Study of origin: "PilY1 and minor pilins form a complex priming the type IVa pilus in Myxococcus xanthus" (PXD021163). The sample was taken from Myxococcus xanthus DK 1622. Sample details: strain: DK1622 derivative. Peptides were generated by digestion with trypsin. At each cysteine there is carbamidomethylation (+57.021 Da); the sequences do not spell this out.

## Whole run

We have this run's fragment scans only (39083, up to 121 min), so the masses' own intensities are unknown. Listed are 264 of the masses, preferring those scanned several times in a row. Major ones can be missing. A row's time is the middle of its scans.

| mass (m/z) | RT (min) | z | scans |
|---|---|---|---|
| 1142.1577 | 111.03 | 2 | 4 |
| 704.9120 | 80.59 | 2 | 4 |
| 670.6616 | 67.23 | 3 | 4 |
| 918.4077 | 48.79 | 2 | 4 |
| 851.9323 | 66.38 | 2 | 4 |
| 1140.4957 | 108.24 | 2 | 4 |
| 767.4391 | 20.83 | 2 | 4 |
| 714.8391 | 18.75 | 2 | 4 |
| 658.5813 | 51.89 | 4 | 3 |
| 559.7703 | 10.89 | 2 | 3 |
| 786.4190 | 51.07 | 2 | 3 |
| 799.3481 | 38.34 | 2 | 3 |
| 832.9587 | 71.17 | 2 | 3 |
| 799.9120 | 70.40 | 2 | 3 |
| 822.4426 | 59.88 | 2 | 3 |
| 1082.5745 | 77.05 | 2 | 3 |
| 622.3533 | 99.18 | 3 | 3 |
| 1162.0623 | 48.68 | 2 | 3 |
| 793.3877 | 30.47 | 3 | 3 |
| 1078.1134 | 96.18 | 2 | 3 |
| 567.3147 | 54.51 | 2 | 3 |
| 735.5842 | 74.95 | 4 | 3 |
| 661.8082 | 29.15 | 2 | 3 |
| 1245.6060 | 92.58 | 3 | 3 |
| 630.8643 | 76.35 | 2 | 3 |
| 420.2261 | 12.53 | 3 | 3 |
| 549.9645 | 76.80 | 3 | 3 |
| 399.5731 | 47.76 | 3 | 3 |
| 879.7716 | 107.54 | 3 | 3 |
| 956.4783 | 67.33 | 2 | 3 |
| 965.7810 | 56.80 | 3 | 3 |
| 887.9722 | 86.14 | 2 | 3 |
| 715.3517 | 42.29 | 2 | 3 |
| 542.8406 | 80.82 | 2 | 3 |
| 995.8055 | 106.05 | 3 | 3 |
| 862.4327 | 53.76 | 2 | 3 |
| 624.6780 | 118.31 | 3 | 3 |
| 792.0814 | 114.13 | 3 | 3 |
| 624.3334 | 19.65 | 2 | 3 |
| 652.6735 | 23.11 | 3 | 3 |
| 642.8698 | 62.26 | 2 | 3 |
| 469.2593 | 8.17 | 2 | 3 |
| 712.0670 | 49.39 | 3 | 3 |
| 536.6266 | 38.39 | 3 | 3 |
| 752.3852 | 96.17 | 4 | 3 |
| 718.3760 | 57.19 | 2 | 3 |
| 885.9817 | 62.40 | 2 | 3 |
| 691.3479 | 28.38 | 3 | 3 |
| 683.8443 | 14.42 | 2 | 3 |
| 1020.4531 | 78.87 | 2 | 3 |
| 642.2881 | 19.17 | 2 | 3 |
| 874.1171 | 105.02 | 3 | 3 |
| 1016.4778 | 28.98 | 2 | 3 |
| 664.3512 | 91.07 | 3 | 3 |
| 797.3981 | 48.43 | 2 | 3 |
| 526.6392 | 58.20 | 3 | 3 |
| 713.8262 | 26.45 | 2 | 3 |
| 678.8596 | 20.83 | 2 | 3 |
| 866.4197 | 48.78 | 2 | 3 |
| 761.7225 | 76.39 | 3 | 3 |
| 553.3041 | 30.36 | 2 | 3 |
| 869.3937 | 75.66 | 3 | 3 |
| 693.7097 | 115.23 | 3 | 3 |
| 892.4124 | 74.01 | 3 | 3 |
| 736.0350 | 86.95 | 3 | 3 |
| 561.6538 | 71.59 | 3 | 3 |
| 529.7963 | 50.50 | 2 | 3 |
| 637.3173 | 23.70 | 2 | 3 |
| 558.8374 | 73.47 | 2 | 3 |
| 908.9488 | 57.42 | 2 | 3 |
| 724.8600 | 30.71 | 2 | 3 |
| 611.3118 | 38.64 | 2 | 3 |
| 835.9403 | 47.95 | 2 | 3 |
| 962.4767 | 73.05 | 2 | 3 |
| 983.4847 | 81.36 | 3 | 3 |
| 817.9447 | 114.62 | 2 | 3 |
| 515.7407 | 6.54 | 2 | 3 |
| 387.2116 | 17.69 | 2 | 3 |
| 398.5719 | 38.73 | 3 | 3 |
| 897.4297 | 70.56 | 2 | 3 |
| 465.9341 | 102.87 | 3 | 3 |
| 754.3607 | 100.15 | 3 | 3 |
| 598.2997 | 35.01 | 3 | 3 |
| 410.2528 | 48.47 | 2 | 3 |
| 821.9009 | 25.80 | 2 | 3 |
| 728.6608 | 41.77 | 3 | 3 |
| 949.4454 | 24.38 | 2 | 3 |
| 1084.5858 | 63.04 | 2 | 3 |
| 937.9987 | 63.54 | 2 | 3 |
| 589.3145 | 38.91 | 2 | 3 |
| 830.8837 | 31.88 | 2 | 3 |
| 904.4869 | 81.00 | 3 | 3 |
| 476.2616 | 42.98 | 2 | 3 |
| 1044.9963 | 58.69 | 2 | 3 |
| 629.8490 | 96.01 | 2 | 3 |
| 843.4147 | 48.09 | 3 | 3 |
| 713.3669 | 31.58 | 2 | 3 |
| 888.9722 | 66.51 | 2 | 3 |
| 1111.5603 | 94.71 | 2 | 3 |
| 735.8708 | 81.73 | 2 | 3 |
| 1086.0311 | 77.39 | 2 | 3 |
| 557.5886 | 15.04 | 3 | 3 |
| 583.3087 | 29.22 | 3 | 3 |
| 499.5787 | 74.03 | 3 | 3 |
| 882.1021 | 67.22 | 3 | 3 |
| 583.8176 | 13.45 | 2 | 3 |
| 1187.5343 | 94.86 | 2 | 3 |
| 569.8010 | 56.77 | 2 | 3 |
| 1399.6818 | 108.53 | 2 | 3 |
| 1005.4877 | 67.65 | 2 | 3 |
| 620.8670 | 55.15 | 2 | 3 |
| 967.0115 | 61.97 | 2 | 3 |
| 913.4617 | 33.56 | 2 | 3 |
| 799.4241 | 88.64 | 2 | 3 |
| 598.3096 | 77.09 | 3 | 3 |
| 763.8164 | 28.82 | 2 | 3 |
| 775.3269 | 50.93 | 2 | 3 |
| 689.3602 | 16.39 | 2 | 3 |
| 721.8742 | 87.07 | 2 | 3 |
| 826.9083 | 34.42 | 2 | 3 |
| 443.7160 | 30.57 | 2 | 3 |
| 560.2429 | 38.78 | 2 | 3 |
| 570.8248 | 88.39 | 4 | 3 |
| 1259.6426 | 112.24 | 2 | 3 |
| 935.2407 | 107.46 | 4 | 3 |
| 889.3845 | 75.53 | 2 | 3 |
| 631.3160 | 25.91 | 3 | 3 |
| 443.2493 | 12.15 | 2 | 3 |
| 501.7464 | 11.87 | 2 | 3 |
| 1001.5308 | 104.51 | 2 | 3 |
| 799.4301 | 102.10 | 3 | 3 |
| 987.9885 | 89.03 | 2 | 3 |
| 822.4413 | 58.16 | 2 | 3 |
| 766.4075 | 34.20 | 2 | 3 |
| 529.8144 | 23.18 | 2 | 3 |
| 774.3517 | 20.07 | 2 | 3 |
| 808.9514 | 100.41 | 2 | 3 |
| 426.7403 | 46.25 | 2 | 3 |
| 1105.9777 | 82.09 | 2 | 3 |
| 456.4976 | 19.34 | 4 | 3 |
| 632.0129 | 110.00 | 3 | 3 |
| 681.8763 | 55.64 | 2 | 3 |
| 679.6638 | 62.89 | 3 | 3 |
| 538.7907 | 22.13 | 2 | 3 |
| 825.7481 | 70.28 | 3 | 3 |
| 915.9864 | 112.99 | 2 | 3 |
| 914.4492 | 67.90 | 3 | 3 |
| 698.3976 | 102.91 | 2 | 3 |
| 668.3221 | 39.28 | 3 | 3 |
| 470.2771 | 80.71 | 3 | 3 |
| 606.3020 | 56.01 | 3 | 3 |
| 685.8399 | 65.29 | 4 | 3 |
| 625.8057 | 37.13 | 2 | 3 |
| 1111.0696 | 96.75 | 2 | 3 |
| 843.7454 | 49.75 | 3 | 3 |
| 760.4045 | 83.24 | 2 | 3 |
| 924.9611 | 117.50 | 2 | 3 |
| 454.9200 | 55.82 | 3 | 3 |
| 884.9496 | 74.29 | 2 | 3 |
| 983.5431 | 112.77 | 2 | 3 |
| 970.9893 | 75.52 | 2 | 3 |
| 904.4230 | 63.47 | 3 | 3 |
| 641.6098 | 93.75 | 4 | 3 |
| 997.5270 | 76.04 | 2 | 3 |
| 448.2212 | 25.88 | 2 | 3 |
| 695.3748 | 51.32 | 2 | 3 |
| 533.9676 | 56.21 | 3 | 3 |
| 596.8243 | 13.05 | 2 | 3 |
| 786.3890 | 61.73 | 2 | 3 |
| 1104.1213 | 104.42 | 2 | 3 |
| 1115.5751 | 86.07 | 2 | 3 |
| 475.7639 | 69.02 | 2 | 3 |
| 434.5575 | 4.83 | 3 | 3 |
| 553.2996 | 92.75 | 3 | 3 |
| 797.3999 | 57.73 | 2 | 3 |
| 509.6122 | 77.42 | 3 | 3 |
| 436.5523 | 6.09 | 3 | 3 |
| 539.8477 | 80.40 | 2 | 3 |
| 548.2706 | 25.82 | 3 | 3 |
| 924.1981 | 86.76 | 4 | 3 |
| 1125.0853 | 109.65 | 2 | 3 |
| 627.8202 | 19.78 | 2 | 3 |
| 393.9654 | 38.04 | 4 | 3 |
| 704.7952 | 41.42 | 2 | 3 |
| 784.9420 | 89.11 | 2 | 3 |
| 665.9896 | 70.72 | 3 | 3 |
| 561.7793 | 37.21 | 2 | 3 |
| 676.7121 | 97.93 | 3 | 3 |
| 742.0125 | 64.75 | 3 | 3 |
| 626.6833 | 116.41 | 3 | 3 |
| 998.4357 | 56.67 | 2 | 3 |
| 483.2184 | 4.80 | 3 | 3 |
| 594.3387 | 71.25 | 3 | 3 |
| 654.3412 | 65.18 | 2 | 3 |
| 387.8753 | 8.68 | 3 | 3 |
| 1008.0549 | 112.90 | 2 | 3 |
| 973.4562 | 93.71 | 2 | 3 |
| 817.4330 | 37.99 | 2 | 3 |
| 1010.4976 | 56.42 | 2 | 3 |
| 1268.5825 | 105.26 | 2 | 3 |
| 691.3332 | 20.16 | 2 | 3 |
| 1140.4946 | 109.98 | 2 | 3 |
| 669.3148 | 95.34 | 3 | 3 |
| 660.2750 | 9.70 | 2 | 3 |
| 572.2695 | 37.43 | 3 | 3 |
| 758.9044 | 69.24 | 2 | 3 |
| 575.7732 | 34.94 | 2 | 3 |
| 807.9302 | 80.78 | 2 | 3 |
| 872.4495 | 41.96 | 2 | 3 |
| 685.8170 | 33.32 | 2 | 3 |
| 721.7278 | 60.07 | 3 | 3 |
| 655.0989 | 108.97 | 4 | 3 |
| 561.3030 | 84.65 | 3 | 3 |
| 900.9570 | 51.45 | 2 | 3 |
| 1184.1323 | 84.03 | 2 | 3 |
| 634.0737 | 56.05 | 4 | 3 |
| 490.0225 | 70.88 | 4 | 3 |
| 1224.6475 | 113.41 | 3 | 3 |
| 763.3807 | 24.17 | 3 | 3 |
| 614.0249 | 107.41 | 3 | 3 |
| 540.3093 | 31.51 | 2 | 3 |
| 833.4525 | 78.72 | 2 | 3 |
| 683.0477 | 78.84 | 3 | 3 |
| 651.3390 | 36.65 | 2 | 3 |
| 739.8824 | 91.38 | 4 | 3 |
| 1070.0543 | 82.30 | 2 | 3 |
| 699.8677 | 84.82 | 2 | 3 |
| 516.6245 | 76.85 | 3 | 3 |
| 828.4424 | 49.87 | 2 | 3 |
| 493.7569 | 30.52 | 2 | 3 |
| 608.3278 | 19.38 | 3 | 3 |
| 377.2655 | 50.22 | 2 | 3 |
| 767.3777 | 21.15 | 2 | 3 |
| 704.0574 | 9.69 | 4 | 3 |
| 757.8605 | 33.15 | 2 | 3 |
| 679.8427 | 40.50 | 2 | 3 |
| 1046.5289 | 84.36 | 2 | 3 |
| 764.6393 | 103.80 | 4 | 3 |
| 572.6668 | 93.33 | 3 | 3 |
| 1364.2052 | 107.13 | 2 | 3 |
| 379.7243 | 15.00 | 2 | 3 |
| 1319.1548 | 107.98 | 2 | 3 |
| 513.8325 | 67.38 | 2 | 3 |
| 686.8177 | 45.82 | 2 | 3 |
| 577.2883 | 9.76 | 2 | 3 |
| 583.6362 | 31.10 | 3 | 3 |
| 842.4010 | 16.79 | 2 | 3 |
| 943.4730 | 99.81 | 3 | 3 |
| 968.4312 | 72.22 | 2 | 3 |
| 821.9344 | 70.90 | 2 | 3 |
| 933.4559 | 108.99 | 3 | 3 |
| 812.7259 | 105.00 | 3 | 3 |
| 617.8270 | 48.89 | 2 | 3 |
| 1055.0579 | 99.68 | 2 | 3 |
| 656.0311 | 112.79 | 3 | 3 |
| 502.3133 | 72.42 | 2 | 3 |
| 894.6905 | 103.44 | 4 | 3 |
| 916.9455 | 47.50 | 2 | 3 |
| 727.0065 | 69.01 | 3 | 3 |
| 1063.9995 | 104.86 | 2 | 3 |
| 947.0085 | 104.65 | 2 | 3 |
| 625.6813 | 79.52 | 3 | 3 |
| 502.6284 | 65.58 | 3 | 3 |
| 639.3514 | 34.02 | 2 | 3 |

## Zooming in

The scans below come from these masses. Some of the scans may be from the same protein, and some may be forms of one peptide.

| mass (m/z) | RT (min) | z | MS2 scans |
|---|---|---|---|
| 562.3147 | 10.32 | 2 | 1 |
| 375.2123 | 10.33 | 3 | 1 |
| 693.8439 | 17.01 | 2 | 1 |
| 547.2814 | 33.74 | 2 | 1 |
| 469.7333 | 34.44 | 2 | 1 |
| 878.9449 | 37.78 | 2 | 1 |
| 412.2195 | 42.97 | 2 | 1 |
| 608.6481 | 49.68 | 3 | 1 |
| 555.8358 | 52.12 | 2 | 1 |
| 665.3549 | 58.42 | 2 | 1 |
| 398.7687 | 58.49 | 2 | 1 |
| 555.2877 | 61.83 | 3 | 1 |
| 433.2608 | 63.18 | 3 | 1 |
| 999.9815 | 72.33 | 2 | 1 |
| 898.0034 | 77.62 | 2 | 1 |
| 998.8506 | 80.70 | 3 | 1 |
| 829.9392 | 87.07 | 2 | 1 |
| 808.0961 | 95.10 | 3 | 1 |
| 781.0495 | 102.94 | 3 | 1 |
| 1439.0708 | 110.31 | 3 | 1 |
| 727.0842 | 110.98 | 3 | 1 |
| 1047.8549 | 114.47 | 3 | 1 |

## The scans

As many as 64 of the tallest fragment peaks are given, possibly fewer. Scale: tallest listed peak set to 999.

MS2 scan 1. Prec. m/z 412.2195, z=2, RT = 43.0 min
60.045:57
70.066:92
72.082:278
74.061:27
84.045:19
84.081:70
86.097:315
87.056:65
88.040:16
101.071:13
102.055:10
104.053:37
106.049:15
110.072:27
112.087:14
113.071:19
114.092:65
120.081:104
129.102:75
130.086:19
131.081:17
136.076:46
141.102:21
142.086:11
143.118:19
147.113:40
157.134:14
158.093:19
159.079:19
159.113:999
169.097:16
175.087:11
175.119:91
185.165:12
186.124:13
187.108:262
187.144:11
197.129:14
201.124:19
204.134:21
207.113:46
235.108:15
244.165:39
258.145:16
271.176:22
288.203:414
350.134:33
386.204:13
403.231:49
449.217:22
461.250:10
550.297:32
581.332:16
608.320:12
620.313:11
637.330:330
Assignments: 175.119 (y1 +R), 288.203 (y2 +L), 403.231 (y3 +D), 550.297 (y4 +F), 637.330 (y5 +S), 187.108 (b2 +SV), 158.093 (y1-17), 271.176 (y2-17), 386.204 (y3-17), 169.097 (b2-18), 60.045 (a1), 159.113 (a2), 207.113 (internal SF-28), 235.108 (internal SF), 350.134 (internal SFD), 72.082 (imm V), 86.097 (imm L/I), 88.040 (imm D), 112.087 (imm R-17), 120.081 (imm F)
Peptide candidates:
1) SVSFDLR - 99%
Source protein: Hydrolase, alpha/beta fold family (MXAN_7496, Q1CVH4)

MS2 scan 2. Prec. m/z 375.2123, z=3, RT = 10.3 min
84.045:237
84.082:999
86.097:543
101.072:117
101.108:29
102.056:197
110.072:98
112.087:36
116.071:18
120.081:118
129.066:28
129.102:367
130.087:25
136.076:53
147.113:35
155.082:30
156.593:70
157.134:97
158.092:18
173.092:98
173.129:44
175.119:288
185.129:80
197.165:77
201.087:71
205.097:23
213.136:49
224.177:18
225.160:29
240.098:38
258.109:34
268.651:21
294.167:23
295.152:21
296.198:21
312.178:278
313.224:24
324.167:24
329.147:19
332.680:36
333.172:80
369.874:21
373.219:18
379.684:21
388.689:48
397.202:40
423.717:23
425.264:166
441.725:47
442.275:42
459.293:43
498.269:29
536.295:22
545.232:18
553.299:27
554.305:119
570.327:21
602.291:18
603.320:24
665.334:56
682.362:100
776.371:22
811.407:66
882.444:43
Assignments: 175.119 (y1 +R), 312.178 (y2 +H), 156.593 (y2^2), 425.264 (y3 +L), 213.136 (y3^2), 554.305 (y4 +E), 682.362 (y5 +Q), 811.407 (y6 +E), 882.444 (y7 +A), 441.725 (y7^2), 498.269 (y8^2 +L), 313.224 (b3 +KLA), 570.327 (b5 +EQ), 158.092 (y1-17), 294.167 (y2-18), 295.152 (y2-17), 536.295 (y4-18), 268.651 (y4-18^2), 665.334 (y5-17), 332.680 (y5-18^2), 333.172 (y5-17^2), 397.202 (y6-18^2), 224.177 (b2-18), 225.160 (b2-17), 296.198 (b3-17), 553.299 (b5-17), 101.108 (a1), 157.134 (internal LA-28), 173.092 (internal AE-28), 185.129 (internal LA), 201.087 (internal AE), 240.098 (internal EQ-18), 258.109 (internal EQ), 329.147 (internal AEQ), 84.045 (imm E-18), 84.082 (imm K-17), 86.097 (imm L/I), 101.072 (imm Q), 102.056 (imm E), 110.072 (imm H), 112.087 (imm R-17)
Peptide candidates:
1) KLAEQELHR - 99%
Source protein: histidine kinase (MXAN_0931, Q1DDT1)

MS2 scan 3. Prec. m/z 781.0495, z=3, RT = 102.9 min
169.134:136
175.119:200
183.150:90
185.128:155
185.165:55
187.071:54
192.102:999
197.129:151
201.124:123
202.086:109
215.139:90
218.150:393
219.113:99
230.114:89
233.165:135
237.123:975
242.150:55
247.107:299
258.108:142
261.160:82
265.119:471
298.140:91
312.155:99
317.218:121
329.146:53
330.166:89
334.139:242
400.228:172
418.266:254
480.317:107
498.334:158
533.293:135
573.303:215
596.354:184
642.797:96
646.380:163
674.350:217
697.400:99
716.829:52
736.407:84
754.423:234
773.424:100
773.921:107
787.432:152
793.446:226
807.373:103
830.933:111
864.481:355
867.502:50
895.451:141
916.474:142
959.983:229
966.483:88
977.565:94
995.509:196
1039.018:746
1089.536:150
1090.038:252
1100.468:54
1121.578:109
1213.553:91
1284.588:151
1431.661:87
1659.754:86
Assignments: 218.150 (y2 +AK), 317.218 (y3 +V), 418.266 (y4 +T), 533.293 (y5 +D), 646.380 (y6 +L), 793.446 (y7 +F), 864.481 (y8 +A), 977.565 (y9 +L), 773.424 (y13^2), 830.933 (y14^2 +D), 895.451 (y15^2 +E), 959.983 (y16^2 +E), 995.509 (y17^2 +A), 1039.018 (y18^2 +S), 1089.536 (y19^2 +T), 265.119 (b2 +YT), 201.124 (y2-17), 247.107 (b2-18), 334.139 (b3-18), 237.123 (a2), 185.128 (internal LA), 219.113 (internal AF), 233.165 (internal FL-28), 261.160 (internal FL), 312.155 (internal LDT-18), 330.166 (internal LDT), 773.921 (y13^2 13C), 1090.038 (y19^2 13C)
Peptide candidates:
1) YTSAEEDRPEWLAFLDTVAK - 99%
Source protein: Type VI secretion protein IcmF (MXAN_4804, Q1D308)

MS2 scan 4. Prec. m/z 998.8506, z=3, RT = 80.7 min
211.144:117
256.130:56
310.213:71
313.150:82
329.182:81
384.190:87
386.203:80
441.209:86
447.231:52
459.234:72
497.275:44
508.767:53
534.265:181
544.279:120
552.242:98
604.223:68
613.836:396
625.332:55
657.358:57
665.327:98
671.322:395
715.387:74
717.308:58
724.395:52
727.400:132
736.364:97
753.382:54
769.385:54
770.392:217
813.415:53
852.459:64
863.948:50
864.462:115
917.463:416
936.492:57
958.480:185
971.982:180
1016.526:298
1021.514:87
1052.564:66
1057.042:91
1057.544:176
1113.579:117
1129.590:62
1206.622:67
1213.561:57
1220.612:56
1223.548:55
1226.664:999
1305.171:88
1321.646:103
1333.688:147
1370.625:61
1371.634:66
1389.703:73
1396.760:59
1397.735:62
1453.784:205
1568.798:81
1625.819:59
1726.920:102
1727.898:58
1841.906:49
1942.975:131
Assignments: 447.231 (y4), 534.265 (y5 +S), 671.322 (y6 +H), 770.392 (y7 +V), 917.463 (y8 +F), 459.234 (y8^2), 1016.526 (y9 +V), 508.767 (y9^2), 1129.590 (y10 +I), 1226.664 (y11 +P), 613.836 (y11^2), 1396.760 (y13 +GL), 1453.784 (y14 +G), 727.400 (y14^2), 1568.798 (y15 +N[+0.9840]), 1625.819 (y16 +G), 813.415 (y16^2), 863.948 (y17^2 +T), 1841.906 (y18 +D), 1942.975 (y19 +T), 971.982 (y19^2), 1021.514 (y20^2 +V), 1057.042 (y21^2 +A), 1113.579 (y22^2 +L), 1305.171 (y26^2), 1333.688 (y27^2 +G), 1397.735 (y28^2 +Q), 329.182 (b3 +TVQ), 386.203 (b4 +G), 769.385 (b8), 1052.564 (b11 +LAV), 864.462 (b9-18), 936.492 (b10-17), 211.144 (internal LP), 256.130 (internal GPT), 310.213 (internal PIV), 313.150 (internal GPTG), 384.190 (internal QGPT), 497.275 (internal PTGQL), 1057.544 (y21^2 13C)
Peptide candidates:
1) TVQGPTGQLAVTDTGN[+0.9840]GGLPIVFVHSNASR - 98%
Source protein: Hydrolase, alpha/beta fold family (MXAN_7496, Q1CVH4)

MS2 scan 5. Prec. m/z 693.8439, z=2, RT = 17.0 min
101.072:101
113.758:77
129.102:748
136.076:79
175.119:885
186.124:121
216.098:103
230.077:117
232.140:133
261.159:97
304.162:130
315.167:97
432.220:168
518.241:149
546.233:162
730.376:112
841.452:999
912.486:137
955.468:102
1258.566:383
Assignments: 175.119 (y1 +R), 432.220 (y4 +AAD), 841.452 (y8), 912.486 (y9 +A), 186.124 (b2 +KG), 315.167 (b3 +E), 546.233 (b5 +CA), 955.468 (b9), 518.241 (a5), 101.072 (imm Q)
Peptide candidates:
1) KGECAPQAIAADR - 99%
Source protein: Type VI secretion protein IcmF (MXAN_4804, Q1D308)

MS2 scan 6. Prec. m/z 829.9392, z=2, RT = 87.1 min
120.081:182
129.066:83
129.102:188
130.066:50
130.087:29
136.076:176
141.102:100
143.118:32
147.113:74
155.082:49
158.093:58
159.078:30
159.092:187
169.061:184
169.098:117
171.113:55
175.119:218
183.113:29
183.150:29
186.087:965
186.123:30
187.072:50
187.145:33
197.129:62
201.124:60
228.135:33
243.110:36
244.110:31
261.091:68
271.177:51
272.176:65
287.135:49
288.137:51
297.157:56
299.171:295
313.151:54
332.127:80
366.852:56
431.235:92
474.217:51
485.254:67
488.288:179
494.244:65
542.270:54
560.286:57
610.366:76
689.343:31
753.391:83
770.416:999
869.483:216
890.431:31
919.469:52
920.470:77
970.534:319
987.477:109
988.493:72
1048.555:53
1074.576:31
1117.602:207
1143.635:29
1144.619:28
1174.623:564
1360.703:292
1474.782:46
Assignments: 175.119 (y1 +R), 431.235 (y3 +QQ), 770.416 (y6 +PLE), 869.483 (y7 +V), 970.534 (y8 +T), 1117.602 (y9 +F), 1174.623 (y10 +G), 1360.703 (y11 +W), 186.087 (b2 +GQ), 299.171 (b3 +I), 485.254 (b4 +W), 542.270 (b5 +G), 689.343 (b6 +F), 753.391 (y6-17), 169.061 (b2-17), 158.093 (a2), 271.177 (a3), 183.113 (internal TV-18), 197.129 (internal VP), 201.124 (internal TV), 244.110 (internal WG), 120.081 (imm F), 159.092 (imm W)
Peptide candidates:
1) GQIWGFTVPLEQQR - 99%
Source protein: Type VI secretion protein IcmF (MXAN_4804, Q1D308)
Further peaks fit a co-eluting peptide: ASQALGQALTVLDRPVEGVEPAQPGDTEPPFK [z=4] - 147.113 (y1), 159.078 (b2), 287.135 (b3), 488.288 (y4), 890.431 (y8), 987.477 (y9)

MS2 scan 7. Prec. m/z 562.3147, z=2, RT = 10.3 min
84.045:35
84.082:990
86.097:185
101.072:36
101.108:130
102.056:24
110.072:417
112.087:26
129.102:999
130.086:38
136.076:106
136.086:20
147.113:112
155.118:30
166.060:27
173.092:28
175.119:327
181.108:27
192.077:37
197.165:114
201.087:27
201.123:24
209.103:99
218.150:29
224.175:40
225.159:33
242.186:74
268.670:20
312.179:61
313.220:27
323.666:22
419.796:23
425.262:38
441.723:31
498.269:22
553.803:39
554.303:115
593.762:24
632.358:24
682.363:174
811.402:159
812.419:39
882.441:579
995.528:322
The same neutral mass as scan 2, in a different charge state and at about the same time. Recurring here: that scan's y2, y3, y4, y5, y6, y7, y7^2 and y8^2.
Assignments: 175.119 (y1 +R), 312.179 (y2 +H), 425.262 (y3 +L), 554.303 (y4 +E), 682.363 (y5 +Q), 811.402 (y6 +E), 882.441 (y7 +A), 441.723 (y7^2), 995.528 (y8 +L), 498.269 (y8^2), 242.186 (b2 +KL), 313.220 (b3 +A), 224.175 (b2-18), 225.159 (b2-17), 101.108 (a1), 553.803 (prec-17^2), 173.092 (internal AE-28), 201.087 (internal AE), 84.045 (imm E-18), 84.082 (imm K-17), 86.097 (imm L/I), 101.072 (imm Q), 102.056 (imm E), 110.072 (imm H), 112.087 (imm R-17)
Peptide candidates:
1) KLAEQELHR - 99%
Source protein: histidine kinase (MXAN_0931, Q1DDT1)

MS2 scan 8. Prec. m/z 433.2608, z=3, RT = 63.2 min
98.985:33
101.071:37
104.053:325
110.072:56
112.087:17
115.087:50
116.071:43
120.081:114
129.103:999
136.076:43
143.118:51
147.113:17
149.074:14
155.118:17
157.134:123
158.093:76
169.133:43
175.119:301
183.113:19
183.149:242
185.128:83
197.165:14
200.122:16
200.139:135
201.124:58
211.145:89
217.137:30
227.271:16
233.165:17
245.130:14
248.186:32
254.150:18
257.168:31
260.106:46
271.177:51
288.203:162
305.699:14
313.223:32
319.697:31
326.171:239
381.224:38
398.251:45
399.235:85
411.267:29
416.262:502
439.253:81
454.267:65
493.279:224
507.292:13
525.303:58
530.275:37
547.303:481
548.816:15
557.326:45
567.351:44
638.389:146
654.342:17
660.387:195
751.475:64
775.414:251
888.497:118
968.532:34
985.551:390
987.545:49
Assignments: 175.119 (y1 +R), 288.203 (y2 +L), 416.262 (y3 +Q), 547.303 (y4 +M), 660.387 (y5 +L), 775.414 (y6 +D), 888.497 (y7 +L), 985.551 (y8 +P), 493.279 (y8^2), 557.326 (y9^2 +K), 185.128 (b2 +IA), 313.223 (b3 +K), 638.389 (b6 +PLD), 319.697 (b6^2), 751.475 (b7 +L), 158.093 (y1-17), 271.177 (y2-17), 398.251 (y3-18), 399.235 (y3-17), 200.122 (y3-17^2), 530.275 (y4-17), 968.532 (y8-17), 548.816 (y9-17^2), 157.134 (a2), 183.149 (internal PL-28), 200.139 (internal AK), 211.145 (internal PL), 217.137 (internal LM-28), 245.130 (internal LM), 260.106 (internal MQ), 326.171 (internal PLD), 439.253 (internal PLDL), 454.267 (internal KPLD), 101.071 (imm Q), 104.053 (imm M), 112.087 (imm R-17)
Peptide candidates:
1) IAKPLDLMQLR - 99%
Source protein: histidine kinase (MXAN_0931, Q1DDT1)

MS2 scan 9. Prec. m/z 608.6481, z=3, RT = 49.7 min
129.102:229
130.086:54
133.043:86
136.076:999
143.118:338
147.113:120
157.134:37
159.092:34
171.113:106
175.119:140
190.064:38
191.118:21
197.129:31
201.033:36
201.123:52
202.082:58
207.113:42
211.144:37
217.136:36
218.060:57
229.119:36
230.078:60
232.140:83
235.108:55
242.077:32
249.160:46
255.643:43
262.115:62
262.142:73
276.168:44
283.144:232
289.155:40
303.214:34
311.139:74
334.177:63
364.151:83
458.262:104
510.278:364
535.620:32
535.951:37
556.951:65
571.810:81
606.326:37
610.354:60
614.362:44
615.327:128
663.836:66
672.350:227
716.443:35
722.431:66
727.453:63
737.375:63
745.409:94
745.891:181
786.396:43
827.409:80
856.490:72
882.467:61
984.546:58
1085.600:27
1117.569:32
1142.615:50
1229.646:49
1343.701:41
Assignments: 147.113 (y1 +K), 262.142 (y2 +D), 458.262 (y4 +PV), 614.362 (y5 +R), 727.453 (y6 +L), 856.490 (y7 +E), 984.546 (y8 +Q), 1085.600 (y9 +T), 1142.615 (y10 +G), 571.810 (y10^2), 1229.646 (y11 +S), 615.327 (y11^2), 1343.701 (y12 +N), 672.350 (y12^2), 745.891 (y13^2 +F), 827.409 (y14^2 +Y), 171.113 (b2 +GL), 334.177 (b3 +Y), 129.102 (y1-18), 130.086 (y1-17), 606.326 (y11-18^2), 663.836 (y12-17^2), 737.375 (y13-17^2), 143.118 (a2), 197.129 (internal PV), 202.082 (internal NS), 283.144 (internal YF-28), 311.139 (internal YF), 136.076 (imm Y)
Peptide candidates:
1) GLYFNSGTQELRPVDK - 99%
Source protein: Type VI secretion protein IcmF (MXAN_4804, Q1D308)

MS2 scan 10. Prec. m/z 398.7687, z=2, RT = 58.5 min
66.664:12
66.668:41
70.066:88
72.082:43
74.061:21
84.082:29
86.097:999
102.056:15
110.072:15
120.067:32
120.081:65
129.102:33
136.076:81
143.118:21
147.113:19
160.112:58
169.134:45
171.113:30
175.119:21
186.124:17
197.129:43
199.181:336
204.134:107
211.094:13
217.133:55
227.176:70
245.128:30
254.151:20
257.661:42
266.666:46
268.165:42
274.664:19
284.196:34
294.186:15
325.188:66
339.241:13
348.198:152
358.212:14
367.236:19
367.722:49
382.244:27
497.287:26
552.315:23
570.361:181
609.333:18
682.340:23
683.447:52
Assignments: 147.113 (y1 +K), 204.134 (y2 +G), 570.361 (y6), 683.447 (y7 +L), 227.176 (b2 +LL), 284.196 (b3 +G), 129.102 (y1-18), 186.124 (y2-18), 382.244 (y4-18), 199.181 (a2), 143.118 (internal LG-28), 169.134 (internal PV-28), 171.113 (internal LG), 197.129 (internal PV), 254.151 (internal PVG), 268.165 (internal GLP), 367.236 (internal GLPV), 70.066 (imm P), 72.082 (imm V), 84.082 (imm K-17), 86.097 (imm L/I)
Peptide candidates:
1) LLGLPVGK - 99%
Source protein: histidine kinase (MXAN_0931, Q1DDT1)

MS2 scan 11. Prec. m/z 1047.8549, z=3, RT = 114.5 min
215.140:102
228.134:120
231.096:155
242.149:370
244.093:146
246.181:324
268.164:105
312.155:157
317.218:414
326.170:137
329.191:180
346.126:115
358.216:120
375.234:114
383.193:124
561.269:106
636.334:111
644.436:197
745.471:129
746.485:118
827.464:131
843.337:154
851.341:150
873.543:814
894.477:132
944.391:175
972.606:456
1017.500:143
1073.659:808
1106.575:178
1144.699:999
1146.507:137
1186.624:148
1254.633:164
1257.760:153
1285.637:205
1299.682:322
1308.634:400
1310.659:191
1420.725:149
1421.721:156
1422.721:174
Assignments: 246.181 (y2 +VK), 317.218 (y3 +A), 644.436 (y6 +TLL), 745.471 (y7 +T), 873.543 (y8 +Q), 972.606 (y9 +V), 1073.659 (y10 +T), 1144.699 (y11 +A), 1257.760 (y12 +L), 231.096 (b2 +TE), 346.126 (b3 +D), 1146.507 (b11), 843.337 (b8-18), 944.391 (b9-18), 215.140 (internal LT), 228.134 (internal VQ), 242.149 (internal QL), 244.093 (internal DQ)
Peptide candidates:
1) TEDGEESLTALDSYEDQLATVQTTLLAVK as its M+1 isotope - 90%
Source protein: Type VI secretion protein IcmF (MXAN_4804, Q1D308)

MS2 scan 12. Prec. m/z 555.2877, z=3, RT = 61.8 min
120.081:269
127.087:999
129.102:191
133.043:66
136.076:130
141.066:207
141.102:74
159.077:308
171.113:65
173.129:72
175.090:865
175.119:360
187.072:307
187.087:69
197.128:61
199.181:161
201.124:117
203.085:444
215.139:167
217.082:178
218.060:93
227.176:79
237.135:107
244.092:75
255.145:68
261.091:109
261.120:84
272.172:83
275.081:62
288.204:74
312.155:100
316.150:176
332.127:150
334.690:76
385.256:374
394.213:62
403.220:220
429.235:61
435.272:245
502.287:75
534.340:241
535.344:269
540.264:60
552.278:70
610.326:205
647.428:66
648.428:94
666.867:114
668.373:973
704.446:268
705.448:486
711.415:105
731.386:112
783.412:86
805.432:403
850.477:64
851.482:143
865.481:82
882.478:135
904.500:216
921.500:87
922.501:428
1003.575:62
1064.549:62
Assignments: 175.119 (y1 +R), 272.172 (y2 +P), 385.256 (y3 +L), 668.373 (y6 +PAD), 334.690 (y6^2), 805.432 (y7 +H), 403.220 (y7^2), 904.500 (y8 +V), 1003.575 (y9 +V), 502.287 (y9^2), 610.326 (y11^2 +SE), 666.867 (y12^2 +L), 731.386 (y13^2 +E), 203.085 (b2 +AM), 332.127 (b3 +E), 255.145 (y2-17), 394.213 (y7-18^2), 175.090 (a2), 316.150 (internal SEV), 429.235 (internal LSEV)
Peptide candidates:
1) AMELSEVVHPADLPR - 99%
Source protein: histidine kinase (MXAN_0931, Q1DDT1)

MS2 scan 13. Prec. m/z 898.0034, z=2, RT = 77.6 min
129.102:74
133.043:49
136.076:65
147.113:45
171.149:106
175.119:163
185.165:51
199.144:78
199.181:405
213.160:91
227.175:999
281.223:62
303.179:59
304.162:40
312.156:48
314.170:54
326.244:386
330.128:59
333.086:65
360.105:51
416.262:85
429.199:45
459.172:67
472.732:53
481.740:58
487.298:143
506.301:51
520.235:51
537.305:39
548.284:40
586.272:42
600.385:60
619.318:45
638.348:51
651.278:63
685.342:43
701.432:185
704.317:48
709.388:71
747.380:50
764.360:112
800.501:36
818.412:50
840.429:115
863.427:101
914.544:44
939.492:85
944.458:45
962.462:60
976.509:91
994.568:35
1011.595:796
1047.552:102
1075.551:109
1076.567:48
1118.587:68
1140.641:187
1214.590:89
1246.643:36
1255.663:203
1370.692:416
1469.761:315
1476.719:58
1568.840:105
Assignments: 175.119 (y1 +R), 303.179 (y2 +Q), 416.262 (y3 +L), 487.298 (y4 +A), 600.385 (y5 +L), 701.432 (y6 +T), 800.501 (y7 +V), 914.544 (y8 +N), 1011.595 (y9 +P), 506.301 (y9^2), 1140.641 (y10 +E), 1255.663 (y11 +D), 1370.692 (y12 +D), 1469.761 (y13 +V), 1568.840 (y14 +V), 227.175 (b2 +IL), 326.244 (b3 +V), 994.568 (y9-17), 1076.567 (b10-18), 199.181 (a2), 171.149 (internal VV-28), 185.165 (internal LV-28), 199.144 (internal VV), 213.160 (internal LV), 314.170 (internal VVD), 330.128 (internal VDD), 360.105 (internal DDE), 429.199 (internal VVDD), 459.172 (internal VDDE)
Peptide candidates:
1) ILVVDDEPNVTLALQR - 99%
Source protein: histidine kinase (MXAN_0931, Q1DDT1)

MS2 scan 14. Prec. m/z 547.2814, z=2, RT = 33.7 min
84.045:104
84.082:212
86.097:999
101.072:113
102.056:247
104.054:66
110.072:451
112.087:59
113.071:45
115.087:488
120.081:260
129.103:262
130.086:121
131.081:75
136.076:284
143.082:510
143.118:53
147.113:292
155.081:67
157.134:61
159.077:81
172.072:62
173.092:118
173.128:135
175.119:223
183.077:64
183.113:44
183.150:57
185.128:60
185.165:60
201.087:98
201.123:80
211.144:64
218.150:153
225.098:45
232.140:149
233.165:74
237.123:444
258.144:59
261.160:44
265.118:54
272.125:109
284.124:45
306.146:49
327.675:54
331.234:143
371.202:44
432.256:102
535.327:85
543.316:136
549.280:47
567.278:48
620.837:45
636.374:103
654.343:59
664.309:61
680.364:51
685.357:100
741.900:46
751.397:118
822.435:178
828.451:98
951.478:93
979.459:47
Assignments: 147.113 (y1 +K), 218.150 (y2 +A), 331.234 (y3 +L), 535.327 (y5 +GF), 636.374 (y6 +T), 751.397 (y7 +D), 822.435 (y8 +A), 951.478 (y9 +E), 143.082 (b2 +AA), 272.125 (b3 +E), 129.103 (y1-18), 130.086 (y1-17), 201.123 (y2-17), 115.087 (a2), 131.081 (internal TG-28), 157.134 (internal LA-28), 159.077 (internal TG), 173.092 (internal AE-28), 183.077 (internal AE-18), 185.128 (internal LA), 201.087 (internal AE), 233.165 (internal FL-28), 261.160 (internal FL), 306.146 (internal TGF), 84.045 (imm E-18), 84.082 (imm K-17), 86.097 (imm L/I), 102.056 (imm E), 120.081 (imm F)
Peptide candidates:
1) AAEADTGFLAK - 99%
Source protein: Type VI secretion protein IcmF (MXAN_4804, Q1D308)

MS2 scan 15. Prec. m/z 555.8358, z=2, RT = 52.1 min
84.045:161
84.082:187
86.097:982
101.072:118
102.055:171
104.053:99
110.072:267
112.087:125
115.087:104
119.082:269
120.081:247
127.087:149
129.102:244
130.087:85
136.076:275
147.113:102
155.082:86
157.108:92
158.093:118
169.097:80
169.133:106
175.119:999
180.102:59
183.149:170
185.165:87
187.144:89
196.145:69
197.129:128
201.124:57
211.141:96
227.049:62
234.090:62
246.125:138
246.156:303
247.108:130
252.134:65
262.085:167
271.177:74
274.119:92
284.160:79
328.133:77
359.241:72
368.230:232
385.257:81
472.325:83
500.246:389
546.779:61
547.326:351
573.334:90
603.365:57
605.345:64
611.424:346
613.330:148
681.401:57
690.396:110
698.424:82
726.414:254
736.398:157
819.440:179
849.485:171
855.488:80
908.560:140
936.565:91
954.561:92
Assignments: 175.119 (y1 +R), 385.257 (y3 +PL), 611.424 (y5 +LI), 855.488 (y7 +ED), 954.561 (y8 +V), 500.246 (b4), 613.330 (b5 +L), 726.414 (b6 +I), 157.108 (y1-18), 158.093 (y1-17), 271.177 (y2-17), 368.230 (y3-17), 698.424 (a6), 547.326 (prec-17^2), 84.045 (imm E-18), 86.097 (imm L/I), 102.055 (imm E), 112.087 (imm R-17)
Peptide candidates:
1) RVEDLIPLR - 99%
Source protein: Type VI secretion protein IcmF (MXAN_4804, Q1D308)

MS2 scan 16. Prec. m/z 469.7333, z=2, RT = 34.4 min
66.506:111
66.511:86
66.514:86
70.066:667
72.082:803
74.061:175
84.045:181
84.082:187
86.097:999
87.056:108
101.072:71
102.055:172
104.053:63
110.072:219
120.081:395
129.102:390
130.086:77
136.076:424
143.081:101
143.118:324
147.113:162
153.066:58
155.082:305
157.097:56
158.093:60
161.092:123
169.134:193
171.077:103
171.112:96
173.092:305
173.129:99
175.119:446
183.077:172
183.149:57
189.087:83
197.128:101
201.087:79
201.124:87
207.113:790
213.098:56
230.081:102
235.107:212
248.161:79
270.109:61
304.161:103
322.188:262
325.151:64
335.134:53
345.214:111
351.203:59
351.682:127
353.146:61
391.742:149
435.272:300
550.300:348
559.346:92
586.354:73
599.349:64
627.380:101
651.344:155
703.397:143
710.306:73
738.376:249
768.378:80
Assignments: 175.119 (y1 +R), 322.188 (y2 +F), 435.272 (y3 +L), 550.300 (y4 +D), 651.344 (y5 +T), 738.376 (y6 +S), 201.087 (b2 +EA), 158.093 (y1-17), 183.077 (b2-18), 270.109 (b3-18), 102.055 (a1), 173.092 (a2), 74.061 (imm T), 84.045 (imm E-18), 86.097 (imm L/I), 120.081 (imm F)
Peptide candidates:
1) EASTDLFR - 99%
Source protein: Type VI secretion protein IcmF (MXAN_4804, Q1D308)

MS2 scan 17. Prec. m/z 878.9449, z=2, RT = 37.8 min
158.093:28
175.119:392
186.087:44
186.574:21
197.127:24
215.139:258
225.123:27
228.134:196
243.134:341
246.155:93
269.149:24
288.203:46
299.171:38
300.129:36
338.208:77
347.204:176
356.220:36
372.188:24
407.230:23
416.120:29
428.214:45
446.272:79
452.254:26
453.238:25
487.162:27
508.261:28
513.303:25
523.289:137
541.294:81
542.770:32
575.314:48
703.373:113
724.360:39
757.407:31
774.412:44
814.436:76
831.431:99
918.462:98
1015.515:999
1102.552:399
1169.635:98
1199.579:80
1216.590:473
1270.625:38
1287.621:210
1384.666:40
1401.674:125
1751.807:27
Assignments: 175.119 (y1 +R), 246.155 (y2 +A), 347.204 (y3 +T), 446.272 (y4 +V), 575.314 (y5 +E), 703.373 (y6 +Q), 774.412 (y7 +A), 831.431 (y8 +G), 918.462 (y9 +S), 1015.515 (y10 +P), 508.261 (y10^2), 1102.552 (y11 +S), 1216.590 (y12 +N), 1287.621 (y13 +A), 1401.674 (y14 +N), 243.134 (b2 +EL), 356.220 (b3 +L), 541.294 (b5 +NA), 158.093 (y1-17), 542.770 (y11-18^2), 1199.579 (y12-17), 225.123 (b2-18), 338.208 (b3-18), 452.254 (b4-18), 453.238 (b4-17), 523.289 (b5-18), 724.360 (b7-18), 215.139 (a2), 513.303 (a5), 186.087 (internal NA), 228.134 (internal LN), 299.171 (internal LNA), 300.129 (internal NAN), 428.214 (internal AQEV)
Peptide candidates:
1) ELLNANSPSGAQEVTAR - 99%
Source protein: Type VI secretion protein IcmF (MXAN_4804, Q1D308)

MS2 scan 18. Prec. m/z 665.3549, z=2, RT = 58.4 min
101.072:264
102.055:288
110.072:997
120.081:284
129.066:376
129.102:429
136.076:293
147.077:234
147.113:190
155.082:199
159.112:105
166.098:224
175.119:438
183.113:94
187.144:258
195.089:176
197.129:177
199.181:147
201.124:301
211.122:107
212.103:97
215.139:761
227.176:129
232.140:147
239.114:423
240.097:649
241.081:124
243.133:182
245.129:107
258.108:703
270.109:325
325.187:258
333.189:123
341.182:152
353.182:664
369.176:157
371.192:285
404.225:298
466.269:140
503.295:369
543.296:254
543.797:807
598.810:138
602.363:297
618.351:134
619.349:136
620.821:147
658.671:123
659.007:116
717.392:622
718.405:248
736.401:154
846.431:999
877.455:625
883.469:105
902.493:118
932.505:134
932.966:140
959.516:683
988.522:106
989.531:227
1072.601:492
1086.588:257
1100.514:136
Assignments: 175.119 (y1 +R), 232.140 (y2 +G), 333.189 (y3 +T), 404.225 (y4 +A), 503.295 (y5 +V), 602.363 (y6 +V), 717.392 (y7 +D), 846.431 (y8 +E), 959.516 (y9 +L), 1072.601 (y10 +L), 258.108 (b2 +EQ), 371.192 (b3 +L), 240.097 (b2-18), 241.081 (b2-17), 353.182 (b3-18), 466.269 (b4-18), 102.055 (a1), 101.072 (imm Q)
Peptide candidates:
1) EQLLEDVVATGR - 99%
Source protein: Type VI secretion protein IcmF (MXAN_4804, Q1D308)

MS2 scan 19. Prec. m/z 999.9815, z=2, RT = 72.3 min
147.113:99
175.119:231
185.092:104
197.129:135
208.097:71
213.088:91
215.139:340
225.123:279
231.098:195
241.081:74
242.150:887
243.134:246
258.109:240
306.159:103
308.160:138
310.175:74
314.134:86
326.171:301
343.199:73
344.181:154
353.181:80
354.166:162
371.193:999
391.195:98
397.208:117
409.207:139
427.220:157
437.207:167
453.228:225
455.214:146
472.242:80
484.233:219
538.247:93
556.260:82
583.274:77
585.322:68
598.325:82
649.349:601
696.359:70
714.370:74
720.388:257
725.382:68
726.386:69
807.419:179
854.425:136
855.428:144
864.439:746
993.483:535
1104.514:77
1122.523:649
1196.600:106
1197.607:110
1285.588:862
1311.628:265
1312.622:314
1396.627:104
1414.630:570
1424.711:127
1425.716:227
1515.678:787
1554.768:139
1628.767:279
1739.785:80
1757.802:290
Assignments: 175.119 (y1 +R), 306.159 (y2 +M), 453.228 (y3 +F), 649.349 (y5 +PV), 720.388 (y6 +A), 807.419 (y7 +S), 864.439 (y8 +G), 993.483 (y9 +E), 1122.523 (y10 +E), 1285.588 (y11 +Y), 1414.630 (y12 +E), 1515.678 (y13 +T), 1628.767 (y14 +L), 1757.802 (y15 +E), 242.150 (b2 +LQ), 371.193 (b3 +E), 585.322 (b5 +LT), 714.370 (b6 +E), 1104.514 (y10-18), 1396.627 (y12-18), 1739.785 (y15-18), 225.123 (b2-17), 353.181 (b3-18), 354.166 (b3-17), 696.359 (b6-18), 343.199 (a3), 197.129 (internal PV), 213.088 (internal TE-18), 215.139 (internal LT), 231.098 (internal TE), 243.134 (internal EL), 258.109 (internal QE), 326.171 (internal ELT-18), 344.181 (internal ELT), 472.242 (internal QELT)
Peptide candidates:
1) LQELTEYEEGSAPVFMR - 99%
Source protein: Type VI secretion protein IcmF (MXAN_4804, Q1D308)

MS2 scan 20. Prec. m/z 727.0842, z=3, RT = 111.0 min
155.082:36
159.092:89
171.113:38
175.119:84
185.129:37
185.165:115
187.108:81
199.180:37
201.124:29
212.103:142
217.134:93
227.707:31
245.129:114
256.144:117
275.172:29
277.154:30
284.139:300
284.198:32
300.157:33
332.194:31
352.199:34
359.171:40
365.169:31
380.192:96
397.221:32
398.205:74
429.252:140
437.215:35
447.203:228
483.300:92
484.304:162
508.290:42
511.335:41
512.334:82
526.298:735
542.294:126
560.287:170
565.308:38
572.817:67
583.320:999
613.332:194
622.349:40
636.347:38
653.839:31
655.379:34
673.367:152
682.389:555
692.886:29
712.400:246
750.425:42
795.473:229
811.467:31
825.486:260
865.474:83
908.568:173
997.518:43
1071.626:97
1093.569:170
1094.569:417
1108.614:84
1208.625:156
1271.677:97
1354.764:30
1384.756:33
Assignments: 275.172 (y3 +AGK), 332.194 (y4 +G), 429.252 (y5 +P), 526.298 (y6 +P), 583.320 (y7 +G), 682.389 (y8 +V), 795.473 (y9 +I), 908.568 (y10 +L), 1071.626 (y11 +Y), 1354.764 (y13 +PW), 542.294 (b6), 613.332 (b7 +A), 712.400 (b8 +V), 825.486 (b9 +L), 1108.614 (b11 +PW), 1271.677 (b12 +Y), 636.347 (b12^2), 1384.756 (b13 +L), 692.886 (b13^2), 187.108 (y2-17), 155.082 (internal GP), 171.113 (internal AV), 185.129 (internal AL), 256.144 (internal PW-28), 277.154 (internal YL), 284.139 (internal PW), 284.198 (internal LAV), 300.157 (internal DAL), 380.192 (internal PPGAG), 397.221 (internal LPW), 447.203 (internal PWY), 560.287 (internal LPWY), 673.367 (internal PWYLI), 159.092 (imm W)
Peptide candidates:
1) GGKDALAVLPWYLIVGPPGAGK - 99%
Source protein: Type VI secretion protein IcmF (MXAN_4804, Q1D308)

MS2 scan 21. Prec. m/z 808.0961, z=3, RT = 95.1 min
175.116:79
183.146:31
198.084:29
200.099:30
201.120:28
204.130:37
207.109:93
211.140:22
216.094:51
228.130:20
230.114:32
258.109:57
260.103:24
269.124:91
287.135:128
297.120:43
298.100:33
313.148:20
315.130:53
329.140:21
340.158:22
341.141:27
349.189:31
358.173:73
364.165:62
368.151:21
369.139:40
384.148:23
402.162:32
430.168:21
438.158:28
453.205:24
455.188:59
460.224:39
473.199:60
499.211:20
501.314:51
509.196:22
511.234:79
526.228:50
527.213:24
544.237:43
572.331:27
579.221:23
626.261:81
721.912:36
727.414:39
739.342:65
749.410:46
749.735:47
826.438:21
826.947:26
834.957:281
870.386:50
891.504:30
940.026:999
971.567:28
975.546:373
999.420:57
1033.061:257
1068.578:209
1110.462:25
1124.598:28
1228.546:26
Assignments: 501.314 (y5), 727.414 (y7 +PE), 572.331 (y10^2 +FLR), 721.912 (y13^2 +VAE), 834.957 (y15^2 +PE), 891.504 (y16^2 +L), 940.026 (y17^2 +P), 975.546 (y18^2 +A), 1033.061 (y19^2 +D), 1068.578 (y20^2 +A), 287.135 (b3 +ASQ), 358.173 (b4 +A), 473.199 (b5 +D), 544.237 (b6 +A), 1124.598 (b22^2), 826.438 (y15-17^2), 269.124 (b3-18), 340.158 (b4-18), 341.141 (b4-17), 455.188 (b5-18), 526.228 (b6-18), 527.213 (b6-17), 258.109 (internal ADA), 315.130 (internal QAD), 402.162 (internal SQAD), 826.947 (y15-17^2 13C)
Peptide candidates:
1) ASQADAPLPEVAEFLRPEGGLVR - 99%
Source protein: Type VI secretion protein IcmF (MXAN_4804, Q1D308)
Further peaks fit a co-eluting peptide: SFSGSMIGGIQETQEMLDFCGK [z=3] - 364.165 (y3), 511.234 (y4), 626.261 (y5), 739.342 (y6), 870.386 (y7)

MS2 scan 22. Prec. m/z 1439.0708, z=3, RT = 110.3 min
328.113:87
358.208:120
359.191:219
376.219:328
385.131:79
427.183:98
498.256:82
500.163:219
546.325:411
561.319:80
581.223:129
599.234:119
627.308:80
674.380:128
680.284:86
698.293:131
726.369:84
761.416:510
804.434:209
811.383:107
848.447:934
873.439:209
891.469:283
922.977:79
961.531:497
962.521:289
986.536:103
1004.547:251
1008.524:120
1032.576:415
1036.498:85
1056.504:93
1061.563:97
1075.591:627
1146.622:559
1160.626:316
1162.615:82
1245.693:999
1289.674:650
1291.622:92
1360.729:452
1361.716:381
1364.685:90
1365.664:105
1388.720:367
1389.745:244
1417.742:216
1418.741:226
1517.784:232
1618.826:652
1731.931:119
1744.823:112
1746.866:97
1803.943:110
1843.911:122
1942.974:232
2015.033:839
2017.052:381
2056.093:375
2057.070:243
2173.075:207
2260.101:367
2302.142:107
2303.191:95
Assignments: none made
Peptide candidates: no reliable match

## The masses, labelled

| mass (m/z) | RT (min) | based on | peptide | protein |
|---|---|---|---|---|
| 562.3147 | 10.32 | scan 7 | KLAEQELHR | histidine kinase (Q1DDT1) |
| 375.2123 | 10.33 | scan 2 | KLAEQELHR | histidine kinase (Q1DDT1) |
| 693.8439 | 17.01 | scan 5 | KGECAPQAIAADR | Type VI secretion protein IcmF (Q1D308) |
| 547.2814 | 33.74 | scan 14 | AAEADTGFLAK | Type VI secretion protein IcmF (Q1D308) |
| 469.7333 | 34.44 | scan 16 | EASTDLFR | Type VI secretion protein IcmF (Q1D308) |
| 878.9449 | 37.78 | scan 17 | ELLNANSPSGAQEVTAR | Type VI secretion protein IcmF (Q1D308) |
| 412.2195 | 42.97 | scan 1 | SVSFDLR | Hydrolase, alpha/beta fold family (Q1CVH4) |
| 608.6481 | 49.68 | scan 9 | GLYFNSGTQELRPVDK | Type VI secretion protein IcmF (Q1D308) |
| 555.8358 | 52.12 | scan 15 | RVEDLIPLR | Type VI secretion protein IcmF (Q1D308) |
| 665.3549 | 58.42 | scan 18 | EQLLEDVVATGR | Type VI secretion protein IcmF (Q1D308) |
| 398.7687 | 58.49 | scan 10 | LLGLPVGK | histidine kinase (Q1DDT1) |
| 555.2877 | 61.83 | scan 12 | AMELSEVVHPADLPR | histidine kinase (Q1DDT1) |
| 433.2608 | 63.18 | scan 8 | IAKPLDLMQLR | histidine kinase (Q1DDT1) |
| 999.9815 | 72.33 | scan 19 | LQELTEYEEGSAPVFMR | Type VI secretion protein IcmF (Q1D308) |
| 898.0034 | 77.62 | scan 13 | ILVVDDEPNVTLALQR | histidine kinase (Q1DDT1) |
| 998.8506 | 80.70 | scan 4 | TVQGPTGQLAVTDTGN[+0.9840]GGLPIVFVHSNASR | Hydrolase, alpha/beta fold family (Q1CVH4) |
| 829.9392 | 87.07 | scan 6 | GQIWGFTVPLEQQR | Type VI secretion protein IcmF (Q1D308) |
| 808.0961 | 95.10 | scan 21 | ASQADAPLPEVAEFLRPEGGLVR | Type VI secretion protein IcmF (Q1D308) |
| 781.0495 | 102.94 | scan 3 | YTSAEEDRPEWLAFLDTVAK | Type VI secretion protein IcmF (Q1D308) |
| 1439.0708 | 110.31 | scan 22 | unknown | - |
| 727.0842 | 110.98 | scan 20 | GGKDALAVLPWYLIVGPPGAGK | Type VI secretion protein IcmF (Q1D308) |
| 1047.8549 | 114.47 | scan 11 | TEDGEESLTALDSYEDQLATVQTTLLAVK as its M+1 isotope | Type VI secretion protein IcmF (Q1D308) |

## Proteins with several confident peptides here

- Scans 1 and 4: 2 peptides of Hydrolase, alpha/beta fold family (MXAN_7496, Q1CVH4). These scans cover residues 7-36 and 51-57 of its 259 residues.
- Scans 2, 7, 8, 10, 12 and 13: 5 peptides of histidine kinase (MXAN_0931, Q1DDT1). These scans cover residues 185-192, 197-211, 270-278, 658-673 and 756-766 of its 777 residues.
- Scans 3, 5, 6, 9, 11, 14, 15, 16, 17, 18, 19, 20 and 21: 13 peptides of Type VI secretion protein IcmF (MXAN_4804, Q1D308). These scans cover residues 104-125, 171-190, 267-288, 353-368, 475-483, 486-502, 813-823, 841-857, 876-904, 986-1008, 1013-1024 and 1217-1229 of its 1231 residues.